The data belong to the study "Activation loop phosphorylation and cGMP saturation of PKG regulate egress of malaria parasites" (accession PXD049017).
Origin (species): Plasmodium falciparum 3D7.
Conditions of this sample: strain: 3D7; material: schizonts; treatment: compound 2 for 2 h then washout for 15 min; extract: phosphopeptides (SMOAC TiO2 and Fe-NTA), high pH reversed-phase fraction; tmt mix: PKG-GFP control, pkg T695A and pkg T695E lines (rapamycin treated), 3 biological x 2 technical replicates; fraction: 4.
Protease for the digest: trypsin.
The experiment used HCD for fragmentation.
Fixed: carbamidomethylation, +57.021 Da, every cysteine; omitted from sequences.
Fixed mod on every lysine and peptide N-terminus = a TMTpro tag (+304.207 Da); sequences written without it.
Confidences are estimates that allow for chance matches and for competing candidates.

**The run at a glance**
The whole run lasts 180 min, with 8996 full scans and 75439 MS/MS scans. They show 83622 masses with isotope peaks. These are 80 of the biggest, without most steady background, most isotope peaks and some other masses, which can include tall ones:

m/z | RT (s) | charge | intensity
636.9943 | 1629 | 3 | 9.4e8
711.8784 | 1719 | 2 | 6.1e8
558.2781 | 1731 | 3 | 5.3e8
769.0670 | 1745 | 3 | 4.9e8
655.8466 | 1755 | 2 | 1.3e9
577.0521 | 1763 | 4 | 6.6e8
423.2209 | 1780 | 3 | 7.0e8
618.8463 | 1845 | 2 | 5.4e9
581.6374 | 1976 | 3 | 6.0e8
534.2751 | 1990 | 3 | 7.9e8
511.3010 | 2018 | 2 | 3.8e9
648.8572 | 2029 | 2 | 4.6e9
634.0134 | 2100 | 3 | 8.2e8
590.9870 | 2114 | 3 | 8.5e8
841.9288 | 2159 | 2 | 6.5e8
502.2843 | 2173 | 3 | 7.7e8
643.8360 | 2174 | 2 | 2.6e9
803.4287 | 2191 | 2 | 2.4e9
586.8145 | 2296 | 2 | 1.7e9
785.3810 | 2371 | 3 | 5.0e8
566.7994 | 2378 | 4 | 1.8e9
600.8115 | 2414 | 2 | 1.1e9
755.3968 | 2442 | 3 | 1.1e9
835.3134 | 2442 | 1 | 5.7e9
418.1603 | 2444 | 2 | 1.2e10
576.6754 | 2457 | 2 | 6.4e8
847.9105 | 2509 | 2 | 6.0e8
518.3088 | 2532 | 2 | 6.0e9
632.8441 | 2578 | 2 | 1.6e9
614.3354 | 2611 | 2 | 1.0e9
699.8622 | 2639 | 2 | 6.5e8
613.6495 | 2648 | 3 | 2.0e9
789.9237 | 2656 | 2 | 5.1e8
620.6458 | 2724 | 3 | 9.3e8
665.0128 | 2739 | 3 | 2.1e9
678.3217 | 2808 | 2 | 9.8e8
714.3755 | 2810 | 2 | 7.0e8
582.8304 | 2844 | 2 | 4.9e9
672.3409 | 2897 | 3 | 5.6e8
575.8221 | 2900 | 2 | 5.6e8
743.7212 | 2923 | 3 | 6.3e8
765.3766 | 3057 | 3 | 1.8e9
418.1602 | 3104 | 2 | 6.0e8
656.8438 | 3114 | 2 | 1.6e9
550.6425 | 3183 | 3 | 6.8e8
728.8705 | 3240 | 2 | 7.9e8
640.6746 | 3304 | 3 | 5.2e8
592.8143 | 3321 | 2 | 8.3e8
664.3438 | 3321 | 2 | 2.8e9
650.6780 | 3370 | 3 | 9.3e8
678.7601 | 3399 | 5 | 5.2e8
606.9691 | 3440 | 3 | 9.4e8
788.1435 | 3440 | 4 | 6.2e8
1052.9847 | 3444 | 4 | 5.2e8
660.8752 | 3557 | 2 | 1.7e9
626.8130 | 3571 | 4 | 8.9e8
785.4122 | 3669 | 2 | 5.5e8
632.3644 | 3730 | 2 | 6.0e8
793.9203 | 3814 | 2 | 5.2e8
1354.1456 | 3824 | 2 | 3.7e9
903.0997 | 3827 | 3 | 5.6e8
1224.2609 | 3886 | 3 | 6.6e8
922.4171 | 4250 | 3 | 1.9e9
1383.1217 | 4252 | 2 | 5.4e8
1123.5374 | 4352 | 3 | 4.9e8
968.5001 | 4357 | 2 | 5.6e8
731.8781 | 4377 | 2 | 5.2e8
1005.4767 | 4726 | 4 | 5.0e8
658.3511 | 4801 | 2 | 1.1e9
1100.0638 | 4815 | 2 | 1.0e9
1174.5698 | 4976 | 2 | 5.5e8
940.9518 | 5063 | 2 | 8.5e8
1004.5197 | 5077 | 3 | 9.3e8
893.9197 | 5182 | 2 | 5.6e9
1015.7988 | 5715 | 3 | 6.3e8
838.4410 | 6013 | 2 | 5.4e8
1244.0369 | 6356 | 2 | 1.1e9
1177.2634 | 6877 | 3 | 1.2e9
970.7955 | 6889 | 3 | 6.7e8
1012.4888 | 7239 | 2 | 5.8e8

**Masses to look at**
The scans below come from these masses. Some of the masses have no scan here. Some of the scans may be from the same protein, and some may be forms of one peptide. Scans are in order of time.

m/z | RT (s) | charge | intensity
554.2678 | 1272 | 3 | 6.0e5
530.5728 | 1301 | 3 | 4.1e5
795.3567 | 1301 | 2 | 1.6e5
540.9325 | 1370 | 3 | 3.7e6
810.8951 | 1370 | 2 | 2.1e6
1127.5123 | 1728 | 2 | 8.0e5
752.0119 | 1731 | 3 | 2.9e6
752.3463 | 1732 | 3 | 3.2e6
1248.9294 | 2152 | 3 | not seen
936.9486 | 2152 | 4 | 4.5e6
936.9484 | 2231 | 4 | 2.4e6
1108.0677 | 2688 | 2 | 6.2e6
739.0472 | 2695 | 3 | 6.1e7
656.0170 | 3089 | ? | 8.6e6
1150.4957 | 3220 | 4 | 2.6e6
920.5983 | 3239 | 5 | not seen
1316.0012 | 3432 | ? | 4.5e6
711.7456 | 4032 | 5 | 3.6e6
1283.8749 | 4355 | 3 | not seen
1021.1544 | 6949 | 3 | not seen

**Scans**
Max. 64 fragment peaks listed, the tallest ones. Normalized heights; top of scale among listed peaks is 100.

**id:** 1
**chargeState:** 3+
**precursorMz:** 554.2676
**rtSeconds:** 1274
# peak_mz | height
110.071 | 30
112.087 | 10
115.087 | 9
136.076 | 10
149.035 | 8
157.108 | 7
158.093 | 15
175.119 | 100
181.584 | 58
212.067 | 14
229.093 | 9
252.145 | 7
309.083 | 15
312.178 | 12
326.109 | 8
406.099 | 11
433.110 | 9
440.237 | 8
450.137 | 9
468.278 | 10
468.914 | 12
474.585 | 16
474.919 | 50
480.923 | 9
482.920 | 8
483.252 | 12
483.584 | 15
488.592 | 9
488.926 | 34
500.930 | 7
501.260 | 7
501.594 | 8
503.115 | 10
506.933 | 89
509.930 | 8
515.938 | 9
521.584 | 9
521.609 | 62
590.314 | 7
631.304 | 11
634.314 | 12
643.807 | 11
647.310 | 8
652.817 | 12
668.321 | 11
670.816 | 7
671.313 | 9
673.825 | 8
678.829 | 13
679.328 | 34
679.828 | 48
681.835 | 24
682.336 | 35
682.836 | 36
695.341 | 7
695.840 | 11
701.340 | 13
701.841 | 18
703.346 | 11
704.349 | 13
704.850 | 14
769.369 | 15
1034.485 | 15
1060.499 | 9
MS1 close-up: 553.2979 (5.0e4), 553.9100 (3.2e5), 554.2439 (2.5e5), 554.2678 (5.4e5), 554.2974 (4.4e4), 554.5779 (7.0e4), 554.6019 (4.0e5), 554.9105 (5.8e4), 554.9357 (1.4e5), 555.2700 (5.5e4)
Candidate: YTS[+79.9663]RTNNQHR (prob. 0.55) or YT[+79.9663]SRTNNQHR (prob. 0.45)
The fragments leave the site open.
From: Uncharacterized protein (PF3D7_0113200, B9ZSJ1)
Fragment matches (top candidate): 110.071 imm(H), 112.087 imm(R-NH3), 136.076 imm(Y), 157.108 y1-H2O, 158.093 y1-NH3, 175.119 y1, 312.178 y2, 440.237 y3, 468.278 b1, 521.609 precursor-H3PO4^3, 668.321 y5, 769.369 y6

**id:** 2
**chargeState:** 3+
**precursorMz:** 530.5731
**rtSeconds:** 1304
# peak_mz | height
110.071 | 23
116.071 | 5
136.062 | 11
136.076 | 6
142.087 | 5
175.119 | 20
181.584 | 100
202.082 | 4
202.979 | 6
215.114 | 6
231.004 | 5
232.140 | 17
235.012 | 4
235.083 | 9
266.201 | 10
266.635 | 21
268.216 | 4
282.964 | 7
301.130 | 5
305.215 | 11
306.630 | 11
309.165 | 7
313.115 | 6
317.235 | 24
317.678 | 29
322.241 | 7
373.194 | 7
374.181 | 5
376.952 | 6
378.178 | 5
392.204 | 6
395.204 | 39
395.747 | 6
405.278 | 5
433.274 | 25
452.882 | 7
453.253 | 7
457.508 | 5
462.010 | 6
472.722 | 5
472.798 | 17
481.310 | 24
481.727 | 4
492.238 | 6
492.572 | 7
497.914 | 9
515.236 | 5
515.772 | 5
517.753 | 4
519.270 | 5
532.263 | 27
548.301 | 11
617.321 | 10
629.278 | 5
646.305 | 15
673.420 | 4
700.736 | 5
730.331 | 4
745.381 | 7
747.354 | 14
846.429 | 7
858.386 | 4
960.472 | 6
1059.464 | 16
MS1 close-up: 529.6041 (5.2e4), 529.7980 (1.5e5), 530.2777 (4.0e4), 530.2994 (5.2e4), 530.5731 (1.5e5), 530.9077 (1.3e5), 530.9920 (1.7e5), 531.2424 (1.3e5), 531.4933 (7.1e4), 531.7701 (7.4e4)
Candidate: QDS[+79.9663]QTNHYGR (prob. 0.99)
From: Uncharacterized protein (PF3D7_0113200, B9ZSJ1)
Fragment matches: 110.071 imm(H), 136.076 imm(Y), 175.119 y1, 215.114 y2-NH3, 232.140 y2, 266.635 y4^2, 301.130 int(HY), 305.215 tag ion, 374.181 y6^2, 378.178 y3-NH3, 395.204 y3, 405.278 a1, 433.274 b1, 472.722 y8-H3PO4^2, 497.914 precursor-H3PO4^3, 515.236 y4-NH3, 532.263 y4, 548.301 b2, 617.321 b3-H3PO4, 629.278 y5-NH3, 646.305 y5, 730.331 y6-NH3, 745.381 b4-H3PO4, 747.354 y6, 846.429 b5-H3PO4, 858.386 y7-NH3, 960.472 b6-H3PO4, 1059.464 y9-H3PO4

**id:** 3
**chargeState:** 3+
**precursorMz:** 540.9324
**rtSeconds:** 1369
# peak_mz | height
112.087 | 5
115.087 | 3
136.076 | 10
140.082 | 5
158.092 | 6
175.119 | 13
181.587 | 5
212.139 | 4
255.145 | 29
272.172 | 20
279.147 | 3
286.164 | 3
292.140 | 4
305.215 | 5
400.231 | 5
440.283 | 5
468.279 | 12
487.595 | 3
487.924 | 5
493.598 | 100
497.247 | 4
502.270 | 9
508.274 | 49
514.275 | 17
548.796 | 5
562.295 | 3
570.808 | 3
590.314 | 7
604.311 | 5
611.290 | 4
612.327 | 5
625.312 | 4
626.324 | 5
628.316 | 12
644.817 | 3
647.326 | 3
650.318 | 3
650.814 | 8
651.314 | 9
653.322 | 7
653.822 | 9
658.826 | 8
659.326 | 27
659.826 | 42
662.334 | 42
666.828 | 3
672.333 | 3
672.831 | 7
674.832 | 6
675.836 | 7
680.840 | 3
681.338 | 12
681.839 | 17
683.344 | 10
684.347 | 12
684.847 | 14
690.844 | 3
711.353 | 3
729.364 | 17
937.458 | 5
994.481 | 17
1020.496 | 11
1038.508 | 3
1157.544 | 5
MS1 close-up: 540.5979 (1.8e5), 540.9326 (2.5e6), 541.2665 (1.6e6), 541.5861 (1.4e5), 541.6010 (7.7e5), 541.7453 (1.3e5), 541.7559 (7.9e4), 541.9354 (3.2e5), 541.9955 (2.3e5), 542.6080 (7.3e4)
Candidate: YTS[+79.9663]RTNNQPR (prob. 0.65) or YT[+79.9663]SRTNNQPR (prob. 0.35)
The fragments leave the site open.
From: Uncharacterized protein (PF3D7_0113200, B9ZSJ1)
Fragment matches (top candidate): 112.087 imm(R-NH3), 136.076 imm(Y), 158.092 y1-NH3, 175.119 y1, 255.145 y2-NH3, 272.172 y2, 305.215 tag ion, 400.231 y3, 440.283 a1, 468.279 b1, 508.274 precursor-H3PO4^3, 514.275 y4, 562.295 b7-H3PO4^2, 626.324 b8-H3PO4^2, 628.316 y5, 711.353 y6-H2O, 729.364 y6

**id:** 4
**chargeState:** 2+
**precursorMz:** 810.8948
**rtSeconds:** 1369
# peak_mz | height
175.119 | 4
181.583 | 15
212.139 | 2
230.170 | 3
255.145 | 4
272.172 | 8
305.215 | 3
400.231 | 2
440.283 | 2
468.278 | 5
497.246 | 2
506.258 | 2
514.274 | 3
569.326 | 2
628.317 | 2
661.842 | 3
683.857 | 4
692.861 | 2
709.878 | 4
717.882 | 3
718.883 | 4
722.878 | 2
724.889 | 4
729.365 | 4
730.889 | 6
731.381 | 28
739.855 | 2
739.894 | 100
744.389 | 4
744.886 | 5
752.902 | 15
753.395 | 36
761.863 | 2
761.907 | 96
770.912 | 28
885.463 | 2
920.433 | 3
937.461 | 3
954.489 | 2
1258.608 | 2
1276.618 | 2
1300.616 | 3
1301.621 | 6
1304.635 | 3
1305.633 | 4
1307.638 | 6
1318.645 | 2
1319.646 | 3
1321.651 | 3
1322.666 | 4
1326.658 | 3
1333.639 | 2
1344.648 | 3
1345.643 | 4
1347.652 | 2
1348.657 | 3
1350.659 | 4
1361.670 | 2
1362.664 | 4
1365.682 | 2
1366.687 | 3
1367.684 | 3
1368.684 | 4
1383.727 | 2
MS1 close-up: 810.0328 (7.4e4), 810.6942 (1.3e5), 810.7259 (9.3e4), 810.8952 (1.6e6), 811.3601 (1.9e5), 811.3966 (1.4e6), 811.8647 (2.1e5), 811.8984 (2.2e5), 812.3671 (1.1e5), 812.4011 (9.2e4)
Candidate: YTS[+79.9663]RTNNQPR (prob. 0.98)
From: Uncharacterized protein (PF3D7_0113200, B9ZSJ1)
Fragment matches: 175.119 y1, 255.145 y2-NH3, 272.172 y2, 305.215 tag ion, 400.231 y3, 440.283 a1, 468.278 b1, 514.274 y4, 569.326 b2, 628.317 y5, 729.365 y6, 761.907 precursor-H3PO4^2, 885.463 y7, 954.489 y8-H3PO4

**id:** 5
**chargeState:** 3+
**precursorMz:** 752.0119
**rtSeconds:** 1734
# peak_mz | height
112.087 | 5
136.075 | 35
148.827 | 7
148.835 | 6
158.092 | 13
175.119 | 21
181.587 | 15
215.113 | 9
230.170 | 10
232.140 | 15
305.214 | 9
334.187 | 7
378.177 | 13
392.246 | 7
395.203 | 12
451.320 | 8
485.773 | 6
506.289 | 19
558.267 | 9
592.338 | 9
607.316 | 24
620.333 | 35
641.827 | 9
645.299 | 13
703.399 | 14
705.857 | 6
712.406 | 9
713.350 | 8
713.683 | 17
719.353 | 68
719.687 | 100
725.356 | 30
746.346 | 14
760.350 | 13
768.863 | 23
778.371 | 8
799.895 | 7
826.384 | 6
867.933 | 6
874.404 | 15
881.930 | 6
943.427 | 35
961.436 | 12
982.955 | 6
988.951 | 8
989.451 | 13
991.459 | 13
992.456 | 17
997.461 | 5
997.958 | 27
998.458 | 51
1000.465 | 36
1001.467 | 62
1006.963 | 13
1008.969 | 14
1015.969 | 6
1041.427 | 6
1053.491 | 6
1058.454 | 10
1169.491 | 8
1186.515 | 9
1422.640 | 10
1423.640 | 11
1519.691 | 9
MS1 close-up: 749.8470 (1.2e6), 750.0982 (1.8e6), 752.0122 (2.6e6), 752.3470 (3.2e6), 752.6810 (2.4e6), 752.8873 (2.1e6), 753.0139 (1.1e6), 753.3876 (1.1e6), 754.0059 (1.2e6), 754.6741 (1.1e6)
Candidate: SNNPPRQDS[+79.9663]QTSYYGR (prob. 0.99)
From: Uncharacterized protein (PF3D7_0113200, B9ZSJ1)
Fragment matches: 112.087 imm(R-NH3), 136.075 imm(Y), 158.092 y1-NH3, 175.119 y1, 215.113 y2-NH3, 232.140 y2, 305.214 tag ion, 378.177 y3-NH3, 392.246 b1, 395.203 y3, 485.773 b6^2, 506.289 b2, 558.267 y4, 592.338 a3, 607.316 b8^2, 620.333 b3, 641.827 b9-H3PO4^2, 645.299 y5, 705.857 b10-H3PO4^2, 719.353 precursor-H3PO4^3, 719.687 precursor-H3PO4^3 isotope, 746.346 y6, 768.863 y13-H3PO4^2, 799.895 b12-H3PO4^2, 874.404 y7, 943.427 y8-H3PO4, 1058.454 y9-H3PO4, 1186.515 y10-H3PO4

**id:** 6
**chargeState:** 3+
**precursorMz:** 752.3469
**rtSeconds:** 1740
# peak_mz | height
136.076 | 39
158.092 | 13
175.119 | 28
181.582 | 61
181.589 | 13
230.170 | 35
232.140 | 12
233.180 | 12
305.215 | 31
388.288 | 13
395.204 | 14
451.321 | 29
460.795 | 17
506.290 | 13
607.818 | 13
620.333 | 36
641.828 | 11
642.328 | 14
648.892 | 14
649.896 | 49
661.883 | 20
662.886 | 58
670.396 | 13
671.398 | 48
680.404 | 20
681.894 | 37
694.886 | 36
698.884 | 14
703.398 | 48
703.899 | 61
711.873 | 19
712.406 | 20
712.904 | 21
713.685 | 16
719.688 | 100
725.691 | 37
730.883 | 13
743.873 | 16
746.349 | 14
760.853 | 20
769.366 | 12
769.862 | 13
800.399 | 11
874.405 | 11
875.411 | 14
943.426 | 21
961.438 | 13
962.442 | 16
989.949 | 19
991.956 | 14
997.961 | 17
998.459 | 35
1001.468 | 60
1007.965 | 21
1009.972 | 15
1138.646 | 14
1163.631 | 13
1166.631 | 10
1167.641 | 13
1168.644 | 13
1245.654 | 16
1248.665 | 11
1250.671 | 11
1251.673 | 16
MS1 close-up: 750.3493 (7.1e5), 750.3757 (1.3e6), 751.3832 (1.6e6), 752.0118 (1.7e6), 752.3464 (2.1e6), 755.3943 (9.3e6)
Candidate: SNNPPRQDS[+79.9663]QTSYYGR selected as M+1 (prob. 0.90)
From: Uncharacterized protein (PF3D7_0113200, B9ZSJ1)
Fragment matches: 136.076 imm(Y), 158.092 y1-NH3, 175.119 y1, 232.140 y2, 305.215 tag ion, 395.204 y3, 506.290 b2, 620.333 b3, 641.828 b9-H3PO4^2, 642.328 b9-H3PO4^2 isotope, 746.349 y6, 874.405 y7, 875.411 y7 isotope, 943.426 y8-H3PO4

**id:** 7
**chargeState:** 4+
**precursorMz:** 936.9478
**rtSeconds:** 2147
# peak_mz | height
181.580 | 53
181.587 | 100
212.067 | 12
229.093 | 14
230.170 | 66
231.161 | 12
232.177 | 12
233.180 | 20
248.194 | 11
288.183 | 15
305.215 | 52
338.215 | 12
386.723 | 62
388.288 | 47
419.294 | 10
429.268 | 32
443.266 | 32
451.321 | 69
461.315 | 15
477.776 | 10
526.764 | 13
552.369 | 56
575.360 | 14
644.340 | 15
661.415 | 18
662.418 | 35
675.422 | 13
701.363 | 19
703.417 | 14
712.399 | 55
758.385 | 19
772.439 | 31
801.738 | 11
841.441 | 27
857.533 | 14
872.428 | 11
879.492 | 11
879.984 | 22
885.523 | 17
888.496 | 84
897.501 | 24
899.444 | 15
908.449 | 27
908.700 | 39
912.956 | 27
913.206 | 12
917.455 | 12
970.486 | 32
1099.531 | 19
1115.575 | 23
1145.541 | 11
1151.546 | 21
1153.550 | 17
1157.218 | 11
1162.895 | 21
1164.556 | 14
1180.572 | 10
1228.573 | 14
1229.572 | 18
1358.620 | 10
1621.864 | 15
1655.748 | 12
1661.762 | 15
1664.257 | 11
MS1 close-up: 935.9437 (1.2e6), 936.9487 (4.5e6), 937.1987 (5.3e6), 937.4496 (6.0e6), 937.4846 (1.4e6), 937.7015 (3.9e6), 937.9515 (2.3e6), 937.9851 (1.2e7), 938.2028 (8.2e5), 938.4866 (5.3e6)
Candidate: RNQS[+79.9663]ISSNNNNNNNKEEEEECTK (prob. 0.99)
From: Uncharacterized protein (PF3D7_0113200, B9ZSJ1)
Fragment matches: 231.161 b1^2, 288.183 b2^2, 305.215 tag ion, 386.723 b4-H3PO4^2, 443.266 b5-H3PO4^2, 451.321 y1, 461.315 b1, 526.764 b6-H2O^2, 552.369 y2, 575.360 b2, 644.340 b9-H3PO4^2, 675.422 a3, 701.363 b10-H3PO4^2, 703.417 b3, 712.399 y3, 758.385 b11-H3PO4^2, 772.439 b4-H3PO4, 841.441 y4, 872.428 b13-H3PO4^2, 885.523 b5-H3PO4, 970.486 y5, 1099.531 y6, 1180.572 y14^2, 1228.573 y7, 1229.572 y7 isotope

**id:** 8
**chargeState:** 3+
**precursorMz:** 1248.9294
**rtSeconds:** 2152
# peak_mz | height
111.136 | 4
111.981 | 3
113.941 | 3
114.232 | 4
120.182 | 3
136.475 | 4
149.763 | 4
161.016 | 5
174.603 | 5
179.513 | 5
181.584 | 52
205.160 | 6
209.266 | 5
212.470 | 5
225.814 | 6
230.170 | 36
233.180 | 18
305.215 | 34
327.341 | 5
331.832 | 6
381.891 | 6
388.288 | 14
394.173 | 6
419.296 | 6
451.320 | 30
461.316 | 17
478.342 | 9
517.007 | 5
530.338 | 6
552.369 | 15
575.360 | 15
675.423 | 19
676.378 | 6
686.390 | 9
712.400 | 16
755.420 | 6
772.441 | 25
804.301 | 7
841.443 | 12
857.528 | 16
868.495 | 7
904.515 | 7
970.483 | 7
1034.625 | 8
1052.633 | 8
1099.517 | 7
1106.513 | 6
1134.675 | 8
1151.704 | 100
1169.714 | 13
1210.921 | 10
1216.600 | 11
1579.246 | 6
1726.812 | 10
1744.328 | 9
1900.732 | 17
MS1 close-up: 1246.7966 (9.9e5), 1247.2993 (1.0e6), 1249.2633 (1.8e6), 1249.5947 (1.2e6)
Candidate: RNQS[+79.9663]ISSNNNNNNNKEEEEECTK (prob. 0.40) or RNQSIS[+79.9663]SNNNNNNNKEEEEECTK (prob. 0.25) or RNQSISS[+79.9663]NNNNNNNKEEEEECTK (prob. 0.25)
The fragments leave the site open.
From: Uncharacterized protein (PF3D7_0113200, B9ZSJ1)
Fragment matches (top candidate): 305.215 tag ion, 451.320 y1, 461.316 b1, 552.369 y2, 575.360 b2, 675.423 a3, 686.390 b3-NH3, 712.400 y3, 772.441 b4-H3PO4, 841.443 y4, 970.483 y5

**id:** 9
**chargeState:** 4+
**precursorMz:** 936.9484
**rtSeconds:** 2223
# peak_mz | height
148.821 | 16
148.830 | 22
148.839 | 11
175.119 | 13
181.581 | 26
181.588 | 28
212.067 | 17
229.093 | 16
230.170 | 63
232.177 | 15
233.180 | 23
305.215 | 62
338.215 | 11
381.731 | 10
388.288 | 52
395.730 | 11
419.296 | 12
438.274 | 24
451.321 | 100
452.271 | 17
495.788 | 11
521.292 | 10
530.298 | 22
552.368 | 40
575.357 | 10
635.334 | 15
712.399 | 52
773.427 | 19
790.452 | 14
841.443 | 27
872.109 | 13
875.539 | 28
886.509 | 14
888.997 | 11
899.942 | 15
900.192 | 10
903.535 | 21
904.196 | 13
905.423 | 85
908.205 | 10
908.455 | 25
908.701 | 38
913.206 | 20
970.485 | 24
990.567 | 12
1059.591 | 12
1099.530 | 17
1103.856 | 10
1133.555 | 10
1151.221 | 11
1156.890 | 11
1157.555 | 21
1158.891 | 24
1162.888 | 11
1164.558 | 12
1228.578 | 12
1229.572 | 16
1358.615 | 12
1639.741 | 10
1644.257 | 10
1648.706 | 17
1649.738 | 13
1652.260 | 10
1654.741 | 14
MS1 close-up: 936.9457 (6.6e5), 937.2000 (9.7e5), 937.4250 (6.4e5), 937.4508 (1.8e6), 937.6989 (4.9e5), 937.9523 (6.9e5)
Same precursor as scan 7. A modification may sit on another residue here, which would move the fragments between the two sites. Shared peaks include scan 7's b2, y1, y2, y3, y4, y5, y6 and y7.
Candidate: RNQSISS[+79.9663]NNNNNNNKEEEEECTK (prob. 0.99)
From: Uncharacterized protein (PF3D7_0113200, B9ZSJ1)
Fragment matches: 305.215 tag ion, 395.730 b4^2, 451.321 y1, 452.271 b5^2, 495.788 b6^2, 530.298 b7-H3PO4^2, 552.368 y2, 575.357 b2, 712.399 y3, 773.427 b4-NH3, 790.452 b4, 841.443 y4, 875.539 a5, 886.509 b5-NH3, 903.535 b5, 970.485 y5, 990.567 b6, 1059.591 b7-H3PO4, 1099.530 y6, 1228.578 y7, 1229.572 y7 isotope

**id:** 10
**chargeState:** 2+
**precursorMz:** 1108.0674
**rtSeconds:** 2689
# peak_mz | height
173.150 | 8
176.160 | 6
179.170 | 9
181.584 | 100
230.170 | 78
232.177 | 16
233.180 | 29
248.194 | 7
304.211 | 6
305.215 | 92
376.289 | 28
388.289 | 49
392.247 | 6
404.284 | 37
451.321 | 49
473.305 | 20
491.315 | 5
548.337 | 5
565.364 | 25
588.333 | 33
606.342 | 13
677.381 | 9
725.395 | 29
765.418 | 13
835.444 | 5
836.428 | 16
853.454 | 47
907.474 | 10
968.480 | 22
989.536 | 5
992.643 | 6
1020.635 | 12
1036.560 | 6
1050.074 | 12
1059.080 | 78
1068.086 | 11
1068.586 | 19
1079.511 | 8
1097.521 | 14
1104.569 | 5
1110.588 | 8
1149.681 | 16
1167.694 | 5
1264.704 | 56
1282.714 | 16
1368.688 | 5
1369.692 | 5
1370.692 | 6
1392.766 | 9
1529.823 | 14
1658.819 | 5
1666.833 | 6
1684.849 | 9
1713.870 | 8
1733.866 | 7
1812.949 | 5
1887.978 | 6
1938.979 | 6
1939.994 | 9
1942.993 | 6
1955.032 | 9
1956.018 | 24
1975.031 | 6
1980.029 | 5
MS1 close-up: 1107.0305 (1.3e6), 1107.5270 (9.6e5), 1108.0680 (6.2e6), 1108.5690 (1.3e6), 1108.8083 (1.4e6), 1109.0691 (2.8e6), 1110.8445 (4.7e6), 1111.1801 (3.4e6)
Candidate: VS[+79.9663]DKEDQCNK (prob. 0.99)
From: ERCC1 nucleotide excision repair protein, putative (PF3D7_0203300, O96136)
Fragment matches: 305.215 tag ion, 376.289 a1, 404.284 b1, 451.321 y1, 473.305 b2-H3PO4, 548.337 y2-NH3, 565.364 y2, 588.333 b3-H3PO4, 677.381 int(DKE), 725.395 y3, 765.418 y7^2, 835.444 y4-H2O, 836.428 y4-NH3, 853.454 y4, 968.480 y5, 1020.635 b4-H3PO4, 1059.080 precursor-H3PO4^2, 1079.511 y6-H2O, 1097.521 y6, 1149.681 b5-H3PO4, 1264.704 b6-H3PO4, 1392.766 b7-H3PO4, 1529.823 y7, 1666.833 b9-H3PO4, 1713.870 y9-H3PO4

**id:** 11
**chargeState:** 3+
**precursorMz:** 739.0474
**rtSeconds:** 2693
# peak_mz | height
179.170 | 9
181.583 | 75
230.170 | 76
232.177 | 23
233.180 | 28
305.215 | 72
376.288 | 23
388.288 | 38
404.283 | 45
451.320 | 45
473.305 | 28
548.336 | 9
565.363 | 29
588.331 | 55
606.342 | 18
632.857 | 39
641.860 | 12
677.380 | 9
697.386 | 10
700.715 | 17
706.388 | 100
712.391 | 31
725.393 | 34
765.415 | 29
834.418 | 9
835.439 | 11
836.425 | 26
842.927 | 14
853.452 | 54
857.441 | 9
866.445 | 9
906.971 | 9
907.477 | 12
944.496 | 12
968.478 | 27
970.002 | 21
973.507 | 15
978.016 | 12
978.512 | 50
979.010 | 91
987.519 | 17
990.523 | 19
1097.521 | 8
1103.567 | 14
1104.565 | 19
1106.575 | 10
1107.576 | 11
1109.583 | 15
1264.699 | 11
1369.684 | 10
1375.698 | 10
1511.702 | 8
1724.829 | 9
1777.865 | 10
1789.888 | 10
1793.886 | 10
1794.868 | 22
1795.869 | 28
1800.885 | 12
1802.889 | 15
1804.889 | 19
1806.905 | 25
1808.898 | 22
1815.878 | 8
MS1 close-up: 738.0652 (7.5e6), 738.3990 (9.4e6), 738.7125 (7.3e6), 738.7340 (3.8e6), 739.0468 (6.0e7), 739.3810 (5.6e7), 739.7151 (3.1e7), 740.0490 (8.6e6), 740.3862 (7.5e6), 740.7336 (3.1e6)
The same neutral mass as scan 10, at another charge and at about the same time. Shared peaks include scan 10's b1, y1, y2, y3, y4, y5, y6 and y7^2.
Candidate: VS[+79.9663]DKEDQCNK (prob. 0.99)
From: ERCC1 nucleotide excision repair protein, putative (PF3D7_0203300, O96136)
Fragment matches: 305.215 tag ion, 376.288 a1, 404.283 b1, 451.320 y1, 473.305 b2-H3PO4, 548.336 y2-NH3, 565.363 y2, 588.331 b3-H3PO4, 632.857 b6-H3PO4^2, 677.380 int(DKE), 706.388 precursor-H3PO4^3, 725.393 y3, 765.415 y7^2, 835.439 y4-H2O, 836.425 y4-NH3, 853.452 y4, 857.441 y9-H3PO4^2, 968.478 y5, 1097.521 y6, 1264.699 b6-H3PO4

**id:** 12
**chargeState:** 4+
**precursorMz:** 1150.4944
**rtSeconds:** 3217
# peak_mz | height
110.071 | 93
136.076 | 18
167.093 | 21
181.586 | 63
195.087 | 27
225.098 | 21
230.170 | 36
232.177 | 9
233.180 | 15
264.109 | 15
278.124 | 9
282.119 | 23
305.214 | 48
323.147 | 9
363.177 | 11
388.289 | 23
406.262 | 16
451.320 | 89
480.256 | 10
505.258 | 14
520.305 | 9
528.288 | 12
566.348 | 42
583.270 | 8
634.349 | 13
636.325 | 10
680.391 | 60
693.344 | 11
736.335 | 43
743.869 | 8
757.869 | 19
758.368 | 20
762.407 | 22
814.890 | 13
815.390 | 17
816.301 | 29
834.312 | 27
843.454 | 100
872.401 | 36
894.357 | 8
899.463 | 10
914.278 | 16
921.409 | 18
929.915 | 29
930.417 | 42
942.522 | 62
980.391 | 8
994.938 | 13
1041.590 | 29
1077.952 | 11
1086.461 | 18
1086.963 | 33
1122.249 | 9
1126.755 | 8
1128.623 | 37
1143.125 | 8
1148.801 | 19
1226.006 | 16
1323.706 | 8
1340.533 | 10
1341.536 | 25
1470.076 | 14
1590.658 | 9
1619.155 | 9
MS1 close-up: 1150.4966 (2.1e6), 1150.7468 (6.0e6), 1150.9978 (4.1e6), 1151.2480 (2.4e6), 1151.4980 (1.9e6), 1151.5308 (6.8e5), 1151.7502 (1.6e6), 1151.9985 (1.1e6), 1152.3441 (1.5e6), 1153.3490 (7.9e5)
Candidate: TNNQHRSENENDDES[+79.9663]DYDDDEELQGHSVVYNDK (prob. 0.99)
From: Uncharacterized protein (PF3D7_0113200, B9ZSJ1)
Fragment matches: 110.071 imm(H), 136.076 imm(Y), 167.093 int(GH-CO), 195.087 int(GH), 225.098 int(HS), 264.109 int(GHS-H2O), 282.119 int(GHS), 305.214 tag ion, 323.147 int(QGH), 406.262 b1, 451.320 y1, 520.305 b2, 528.288 b6^2, 566.348 y2, 634.349 b3, 636.325 b8^2, 680.391 y3, 693.344 b9^2, 757.869 b10^2, 758.368 b10^2 isotope, 762.407 b4, 814.890 b11^2, 815.390 b11^2 isotope, 843.454 y4, 872.401 b12^2, 899.463 b5, 921.409 b13-NH3^2, 929.915 b13^2, 930.417 b13^2 isotope, 942.522 y5, 1041.590 y6, 1086.461 b16-H3PO4^2, 1086.963 b16-H3PO4^2 isotope, 1128.623 y7, 1340.533 b20-H3PO4^2

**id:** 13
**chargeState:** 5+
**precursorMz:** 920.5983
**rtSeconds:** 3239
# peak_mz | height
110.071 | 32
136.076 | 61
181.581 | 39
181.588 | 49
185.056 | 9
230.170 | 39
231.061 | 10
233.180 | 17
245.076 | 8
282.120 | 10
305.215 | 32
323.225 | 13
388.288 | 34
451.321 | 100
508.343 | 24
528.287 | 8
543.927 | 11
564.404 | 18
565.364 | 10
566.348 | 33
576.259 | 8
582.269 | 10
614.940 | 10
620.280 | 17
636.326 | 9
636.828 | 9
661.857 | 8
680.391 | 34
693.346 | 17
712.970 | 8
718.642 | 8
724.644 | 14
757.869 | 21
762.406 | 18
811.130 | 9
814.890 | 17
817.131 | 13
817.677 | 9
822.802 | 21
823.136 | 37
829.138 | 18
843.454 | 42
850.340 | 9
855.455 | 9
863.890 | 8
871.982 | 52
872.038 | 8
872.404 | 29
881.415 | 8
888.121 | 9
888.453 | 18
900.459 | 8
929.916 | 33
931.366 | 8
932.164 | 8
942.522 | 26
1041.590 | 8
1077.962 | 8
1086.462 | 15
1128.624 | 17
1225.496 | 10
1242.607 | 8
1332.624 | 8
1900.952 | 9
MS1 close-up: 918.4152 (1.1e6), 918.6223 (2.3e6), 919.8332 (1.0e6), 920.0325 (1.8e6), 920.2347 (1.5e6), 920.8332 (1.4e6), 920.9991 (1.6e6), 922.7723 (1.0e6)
The same neutral mass as scan 12, in a different charge state and at about the same time. Shared peaks include scan 12's b13^2, y1, y2, y3, y4, y5, y6 and y7.
Candidate: TNNQHRSENENDDES[+79.9663]DYDDDEELQGHSVVYNDK (prob. 0.98)
From: Uncharacterized protein (PF3D7_0113200, B9ZSJ1)
Fragment matches: 110.071 imm(H), 136.076 imm(Y), 231.061 int(DD), 245.076 int(DE), 282.120 int(GHS), 305.215 tag ion, 451.321 y1, 528.287 b6^2, 566.348 y2, 620.280 b13^3, 636.326 b8^2, 636.828 b8^2 isotope, 661.857 y9^2, 680.391 y3, 693.346 b9^2, 757.869 b10^2, 762.406 b4, 814.890 b11^2, 843.454 y4, 863.890 b12-NH3^2, 872.404 b12^2, 929.916 b13^2, 942.522 y5, 1041.590 y6, 1086.462 b16-H3PO4^2, 1128.624 y7

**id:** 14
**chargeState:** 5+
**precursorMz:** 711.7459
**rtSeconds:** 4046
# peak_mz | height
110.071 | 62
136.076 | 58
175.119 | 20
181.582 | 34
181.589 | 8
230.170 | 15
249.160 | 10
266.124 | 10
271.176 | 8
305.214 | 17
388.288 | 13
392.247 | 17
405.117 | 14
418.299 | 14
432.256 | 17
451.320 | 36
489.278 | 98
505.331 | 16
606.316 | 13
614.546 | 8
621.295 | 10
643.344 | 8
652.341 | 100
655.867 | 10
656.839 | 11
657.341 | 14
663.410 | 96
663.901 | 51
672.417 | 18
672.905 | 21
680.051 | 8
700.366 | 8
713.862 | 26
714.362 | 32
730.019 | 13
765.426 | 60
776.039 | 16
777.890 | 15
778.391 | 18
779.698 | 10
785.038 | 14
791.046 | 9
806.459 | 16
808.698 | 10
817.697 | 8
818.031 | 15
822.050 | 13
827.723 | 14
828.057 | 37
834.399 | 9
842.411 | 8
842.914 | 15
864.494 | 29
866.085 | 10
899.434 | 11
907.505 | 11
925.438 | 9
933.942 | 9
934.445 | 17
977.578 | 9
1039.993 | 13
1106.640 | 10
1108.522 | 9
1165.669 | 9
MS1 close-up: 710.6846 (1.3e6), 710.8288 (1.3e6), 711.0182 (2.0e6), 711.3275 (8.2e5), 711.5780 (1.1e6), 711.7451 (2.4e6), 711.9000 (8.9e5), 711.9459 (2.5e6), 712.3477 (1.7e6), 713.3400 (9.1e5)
Candidate: SIYEREETNQENS[+79.9663]PNHHQIVLYGGSIR (prob. 0.99)
From: Rad21/Rec8-like protein N-terminal domain-containing protein (PF3D7_1440100, Q8IL69)
Fragment matches: 110.071 imm(H), 136.076 imm(Y), 175.119 y1, 266.124 int(HQ), 271.176 y2-NH3, 305.214 tag ion, 392.247 b1, 432.256 y4, 489.278 y5, 505.331 b2, 606.316 b7^2, 652.341 y6, 656.839 b8^2, 657.341 b8^2 isotope, 713.862 b9^2, 714.362 b9^2 isotope, 765.426 y7, 777.890 b10^2, 778.391 b10^2 isotope, 842.411 b11^2, 842.914 b11^2 isotope, 864.494 y8, 899.434 b12^2, 933.942 b13-H3PO4^2, 934.445 b13-H3PO4^2 isotope, 977.578 y9

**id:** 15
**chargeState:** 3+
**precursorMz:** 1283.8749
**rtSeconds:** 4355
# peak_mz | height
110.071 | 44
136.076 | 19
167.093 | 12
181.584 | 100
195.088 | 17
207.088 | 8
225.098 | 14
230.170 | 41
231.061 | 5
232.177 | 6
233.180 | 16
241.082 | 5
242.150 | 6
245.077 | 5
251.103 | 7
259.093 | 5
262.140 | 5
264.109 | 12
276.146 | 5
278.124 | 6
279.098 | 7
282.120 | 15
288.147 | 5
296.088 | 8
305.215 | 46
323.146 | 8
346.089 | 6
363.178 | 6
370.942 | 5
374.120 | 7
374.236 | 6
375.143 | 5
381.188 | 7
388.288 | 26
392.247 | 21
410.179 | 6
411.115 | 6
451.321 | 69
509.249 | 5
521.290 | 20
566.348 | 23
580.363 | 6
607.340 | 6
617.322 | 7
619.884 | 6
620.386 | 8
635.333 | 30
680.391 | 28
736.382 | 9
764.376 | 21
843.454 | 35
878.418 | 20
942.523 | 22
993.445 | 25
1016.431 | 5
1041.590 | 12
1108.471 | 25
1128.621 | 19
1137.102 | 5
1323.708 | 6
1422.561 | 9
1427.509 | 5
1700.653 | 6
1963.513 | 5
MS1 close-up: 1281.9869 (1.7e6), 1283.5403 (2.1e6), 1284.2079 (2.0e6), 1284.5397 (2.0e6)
Candidate: SENENDDES[+79.9663]DYDDDEELQGHSVVYNDK selected as M+1 (prob. 0.80) or SENENDDESDY[+79.9663]DDDEELQGHSVVYNDK selected as M+1 (prob. 0.15)
The fragments leave the site open.
From: Uncharacterized protein (PF3D7_0113200, B9ZSJ1)
Fragment matches (top candidate): 110.071 imm(H), 136.076 imm(Y), 167.093 int(GH-CO), 195.088 int(GH), 207.088 int(HS-H2O), 225.098 int(HS), 231.061 int(DD), 241.082 int(EE-H2O), 242.150 int(LQ), 245.077 int(DE), 251.103 int(DY-CO), 259.093 int(EE), 264.109 int(GHS-H2O), 279.098 int(DY), 282.120 int(GHS), 305.215 tag ion, 323.146 int(QGH), 346.089 int(DDD), 374.120 int(DEE), 381.188 int(GHSV), 392.247 b1, 410.179 int(QGHS), 451.321 y1, 521.290 b2, 566.348 y2, 607.340 a3, 617.322 b3-H2O, 635.333 b3, 680.391 y3, 736.382 a4, 764.376 b4, 843.454 y4, 878.418 b5, 942.523 y5, 993.445 b6, 1041.590 y6, 1108.471 b7, 1128.621 y7

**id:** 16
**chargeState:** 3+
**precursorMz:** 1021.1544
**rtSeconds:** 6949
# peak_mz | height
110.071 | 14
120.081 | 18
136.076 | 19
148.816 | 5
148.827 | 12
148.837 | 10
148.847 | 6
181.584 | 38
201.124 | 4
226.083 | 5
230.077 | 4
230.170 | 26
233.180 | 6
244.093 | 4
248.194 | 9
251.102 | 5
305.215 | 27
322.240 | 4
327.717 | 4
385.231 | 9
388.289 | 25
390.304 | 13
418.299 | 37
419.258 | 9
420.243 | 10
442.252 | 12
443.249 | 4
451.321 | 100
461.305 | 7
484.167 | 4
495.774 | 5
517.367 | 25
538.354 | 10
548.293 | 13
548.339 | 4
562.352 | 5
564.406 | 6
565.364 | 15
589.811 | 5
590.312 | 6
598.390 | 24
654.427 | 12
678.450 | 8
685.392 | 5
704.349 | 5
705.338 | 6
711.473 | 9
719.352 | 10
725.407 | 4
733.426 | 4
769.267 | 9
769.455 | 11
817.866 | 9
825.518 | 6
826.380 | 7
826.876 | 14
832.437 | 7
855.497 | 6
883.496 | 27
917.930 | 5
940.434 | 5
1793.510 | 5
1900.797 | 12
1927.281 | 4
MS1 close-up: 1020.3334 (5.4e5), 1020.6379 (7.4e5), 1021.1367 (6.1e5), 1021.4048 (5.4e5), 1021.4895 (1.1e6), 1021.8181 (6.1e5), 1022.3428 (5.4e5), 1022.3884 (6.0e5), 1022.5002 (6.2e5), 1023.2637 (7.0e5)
Candidate: no reliable match

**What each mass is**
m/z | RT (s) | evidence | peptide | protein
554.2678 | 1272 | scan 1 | YTS[+79.9663]RTNNQHR (site uncertain) | Uncharacterized protein (B9ZSJ1)
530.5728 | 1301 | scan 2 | QDS[+79.9663]QTNHYGR | Uncharacterized protein (B9ZSJ1)
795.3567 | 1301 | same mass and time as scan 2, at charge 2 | QDS[+79.9663]QTNHYGR | Uncharacterized protein (B9ZSJ1)
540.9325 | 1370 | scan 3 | YTS[+79.9663]RTNNQPR (site uncertain) | Uncharacterized protein (B9ZSJ1)
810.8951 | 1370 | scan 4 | YTS[+79.9663]RTNNQPR | Uncharacterized protein (B9ZSJ1)
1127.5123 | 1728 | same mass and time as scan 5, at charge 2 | SNNPPRQDS[+79.9663]QTSYYGR | Uncharacterized protein (B9ZSJ1)
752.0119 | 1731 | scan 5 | SNNPPRQDS[+79.9663]QTSYYGR | Uncharacterized protein (B9ZSJ1)
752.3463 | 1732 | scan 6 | SNNPPRQDS[+79.9663]QTSYYGR selected as M+1 | Uncharacterized protein (B9ZSJ1)
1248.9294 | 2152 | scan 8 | RNQS[+79.9663]ISSNNNNNNNKEEEEECTK (site uncertain) | Uncharacterized protein (B9ZSJ1)
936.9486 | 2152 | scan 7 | RNQS[+79.9663]ISSNNNNNNNKEEEEECTK | Uncharacterized protein (B9ZSJ1)
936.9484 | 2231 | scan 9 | RNQSISS[+79.9663]NNNNNNNKEEEEECTK | Uncharacterized protein (B9ZSJ1)
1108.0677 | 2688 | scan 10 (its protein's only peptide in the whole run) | VS[+79.9663]DKEDQCNK | ERCC1 nucleotide excision repair protein, putative (O96136) (rests on one peptide)
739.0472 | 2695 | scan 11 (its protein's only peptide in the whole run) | VS[+79.9663]DKEDQCNK | ERCC1 nucleotide excision repair protein, putative (O96136) (rests on one peptide)
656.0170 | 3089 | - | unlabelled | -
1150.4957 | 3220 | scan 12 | TNNQHRSENENDDES[+79.9663]DYDDDEELQGHSVVYNDK | Uncharacterized protein (B9ZSJ1)
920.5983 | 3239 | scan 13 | TNNQHRSENENDDES[+79.9663]DYDDDEELQGHSVVYNDK | Uncharacterized protein (B9ZSJ1)
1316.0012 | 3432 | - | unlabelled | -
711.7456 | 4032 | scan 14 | SIYEREETNQENS[+79.9663]PNHHQIVLYGGSIR | Rad21/Rec8-like protein N-terminal domain-containing protein (Q8IL69)
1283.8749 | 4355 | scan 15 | SENENDDES[+79.9663]DYDDDEELQGHSVVYNDK selected as M+1 (site uncertain) | Uncharacterized protein (B9ZSJ1)
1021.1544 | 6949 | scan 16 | unlabelled | -

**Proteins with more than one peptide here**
- Scans 1, 2, 3, 4, 5, 6, 7, 8, 9, 12, 13 and 15: 7 peptides of Uncharacterized protein (PF3D7_0113200, B9ZSJ1). These scans cover residues 185-207, 297-316 and 331-383 of its 592 residues.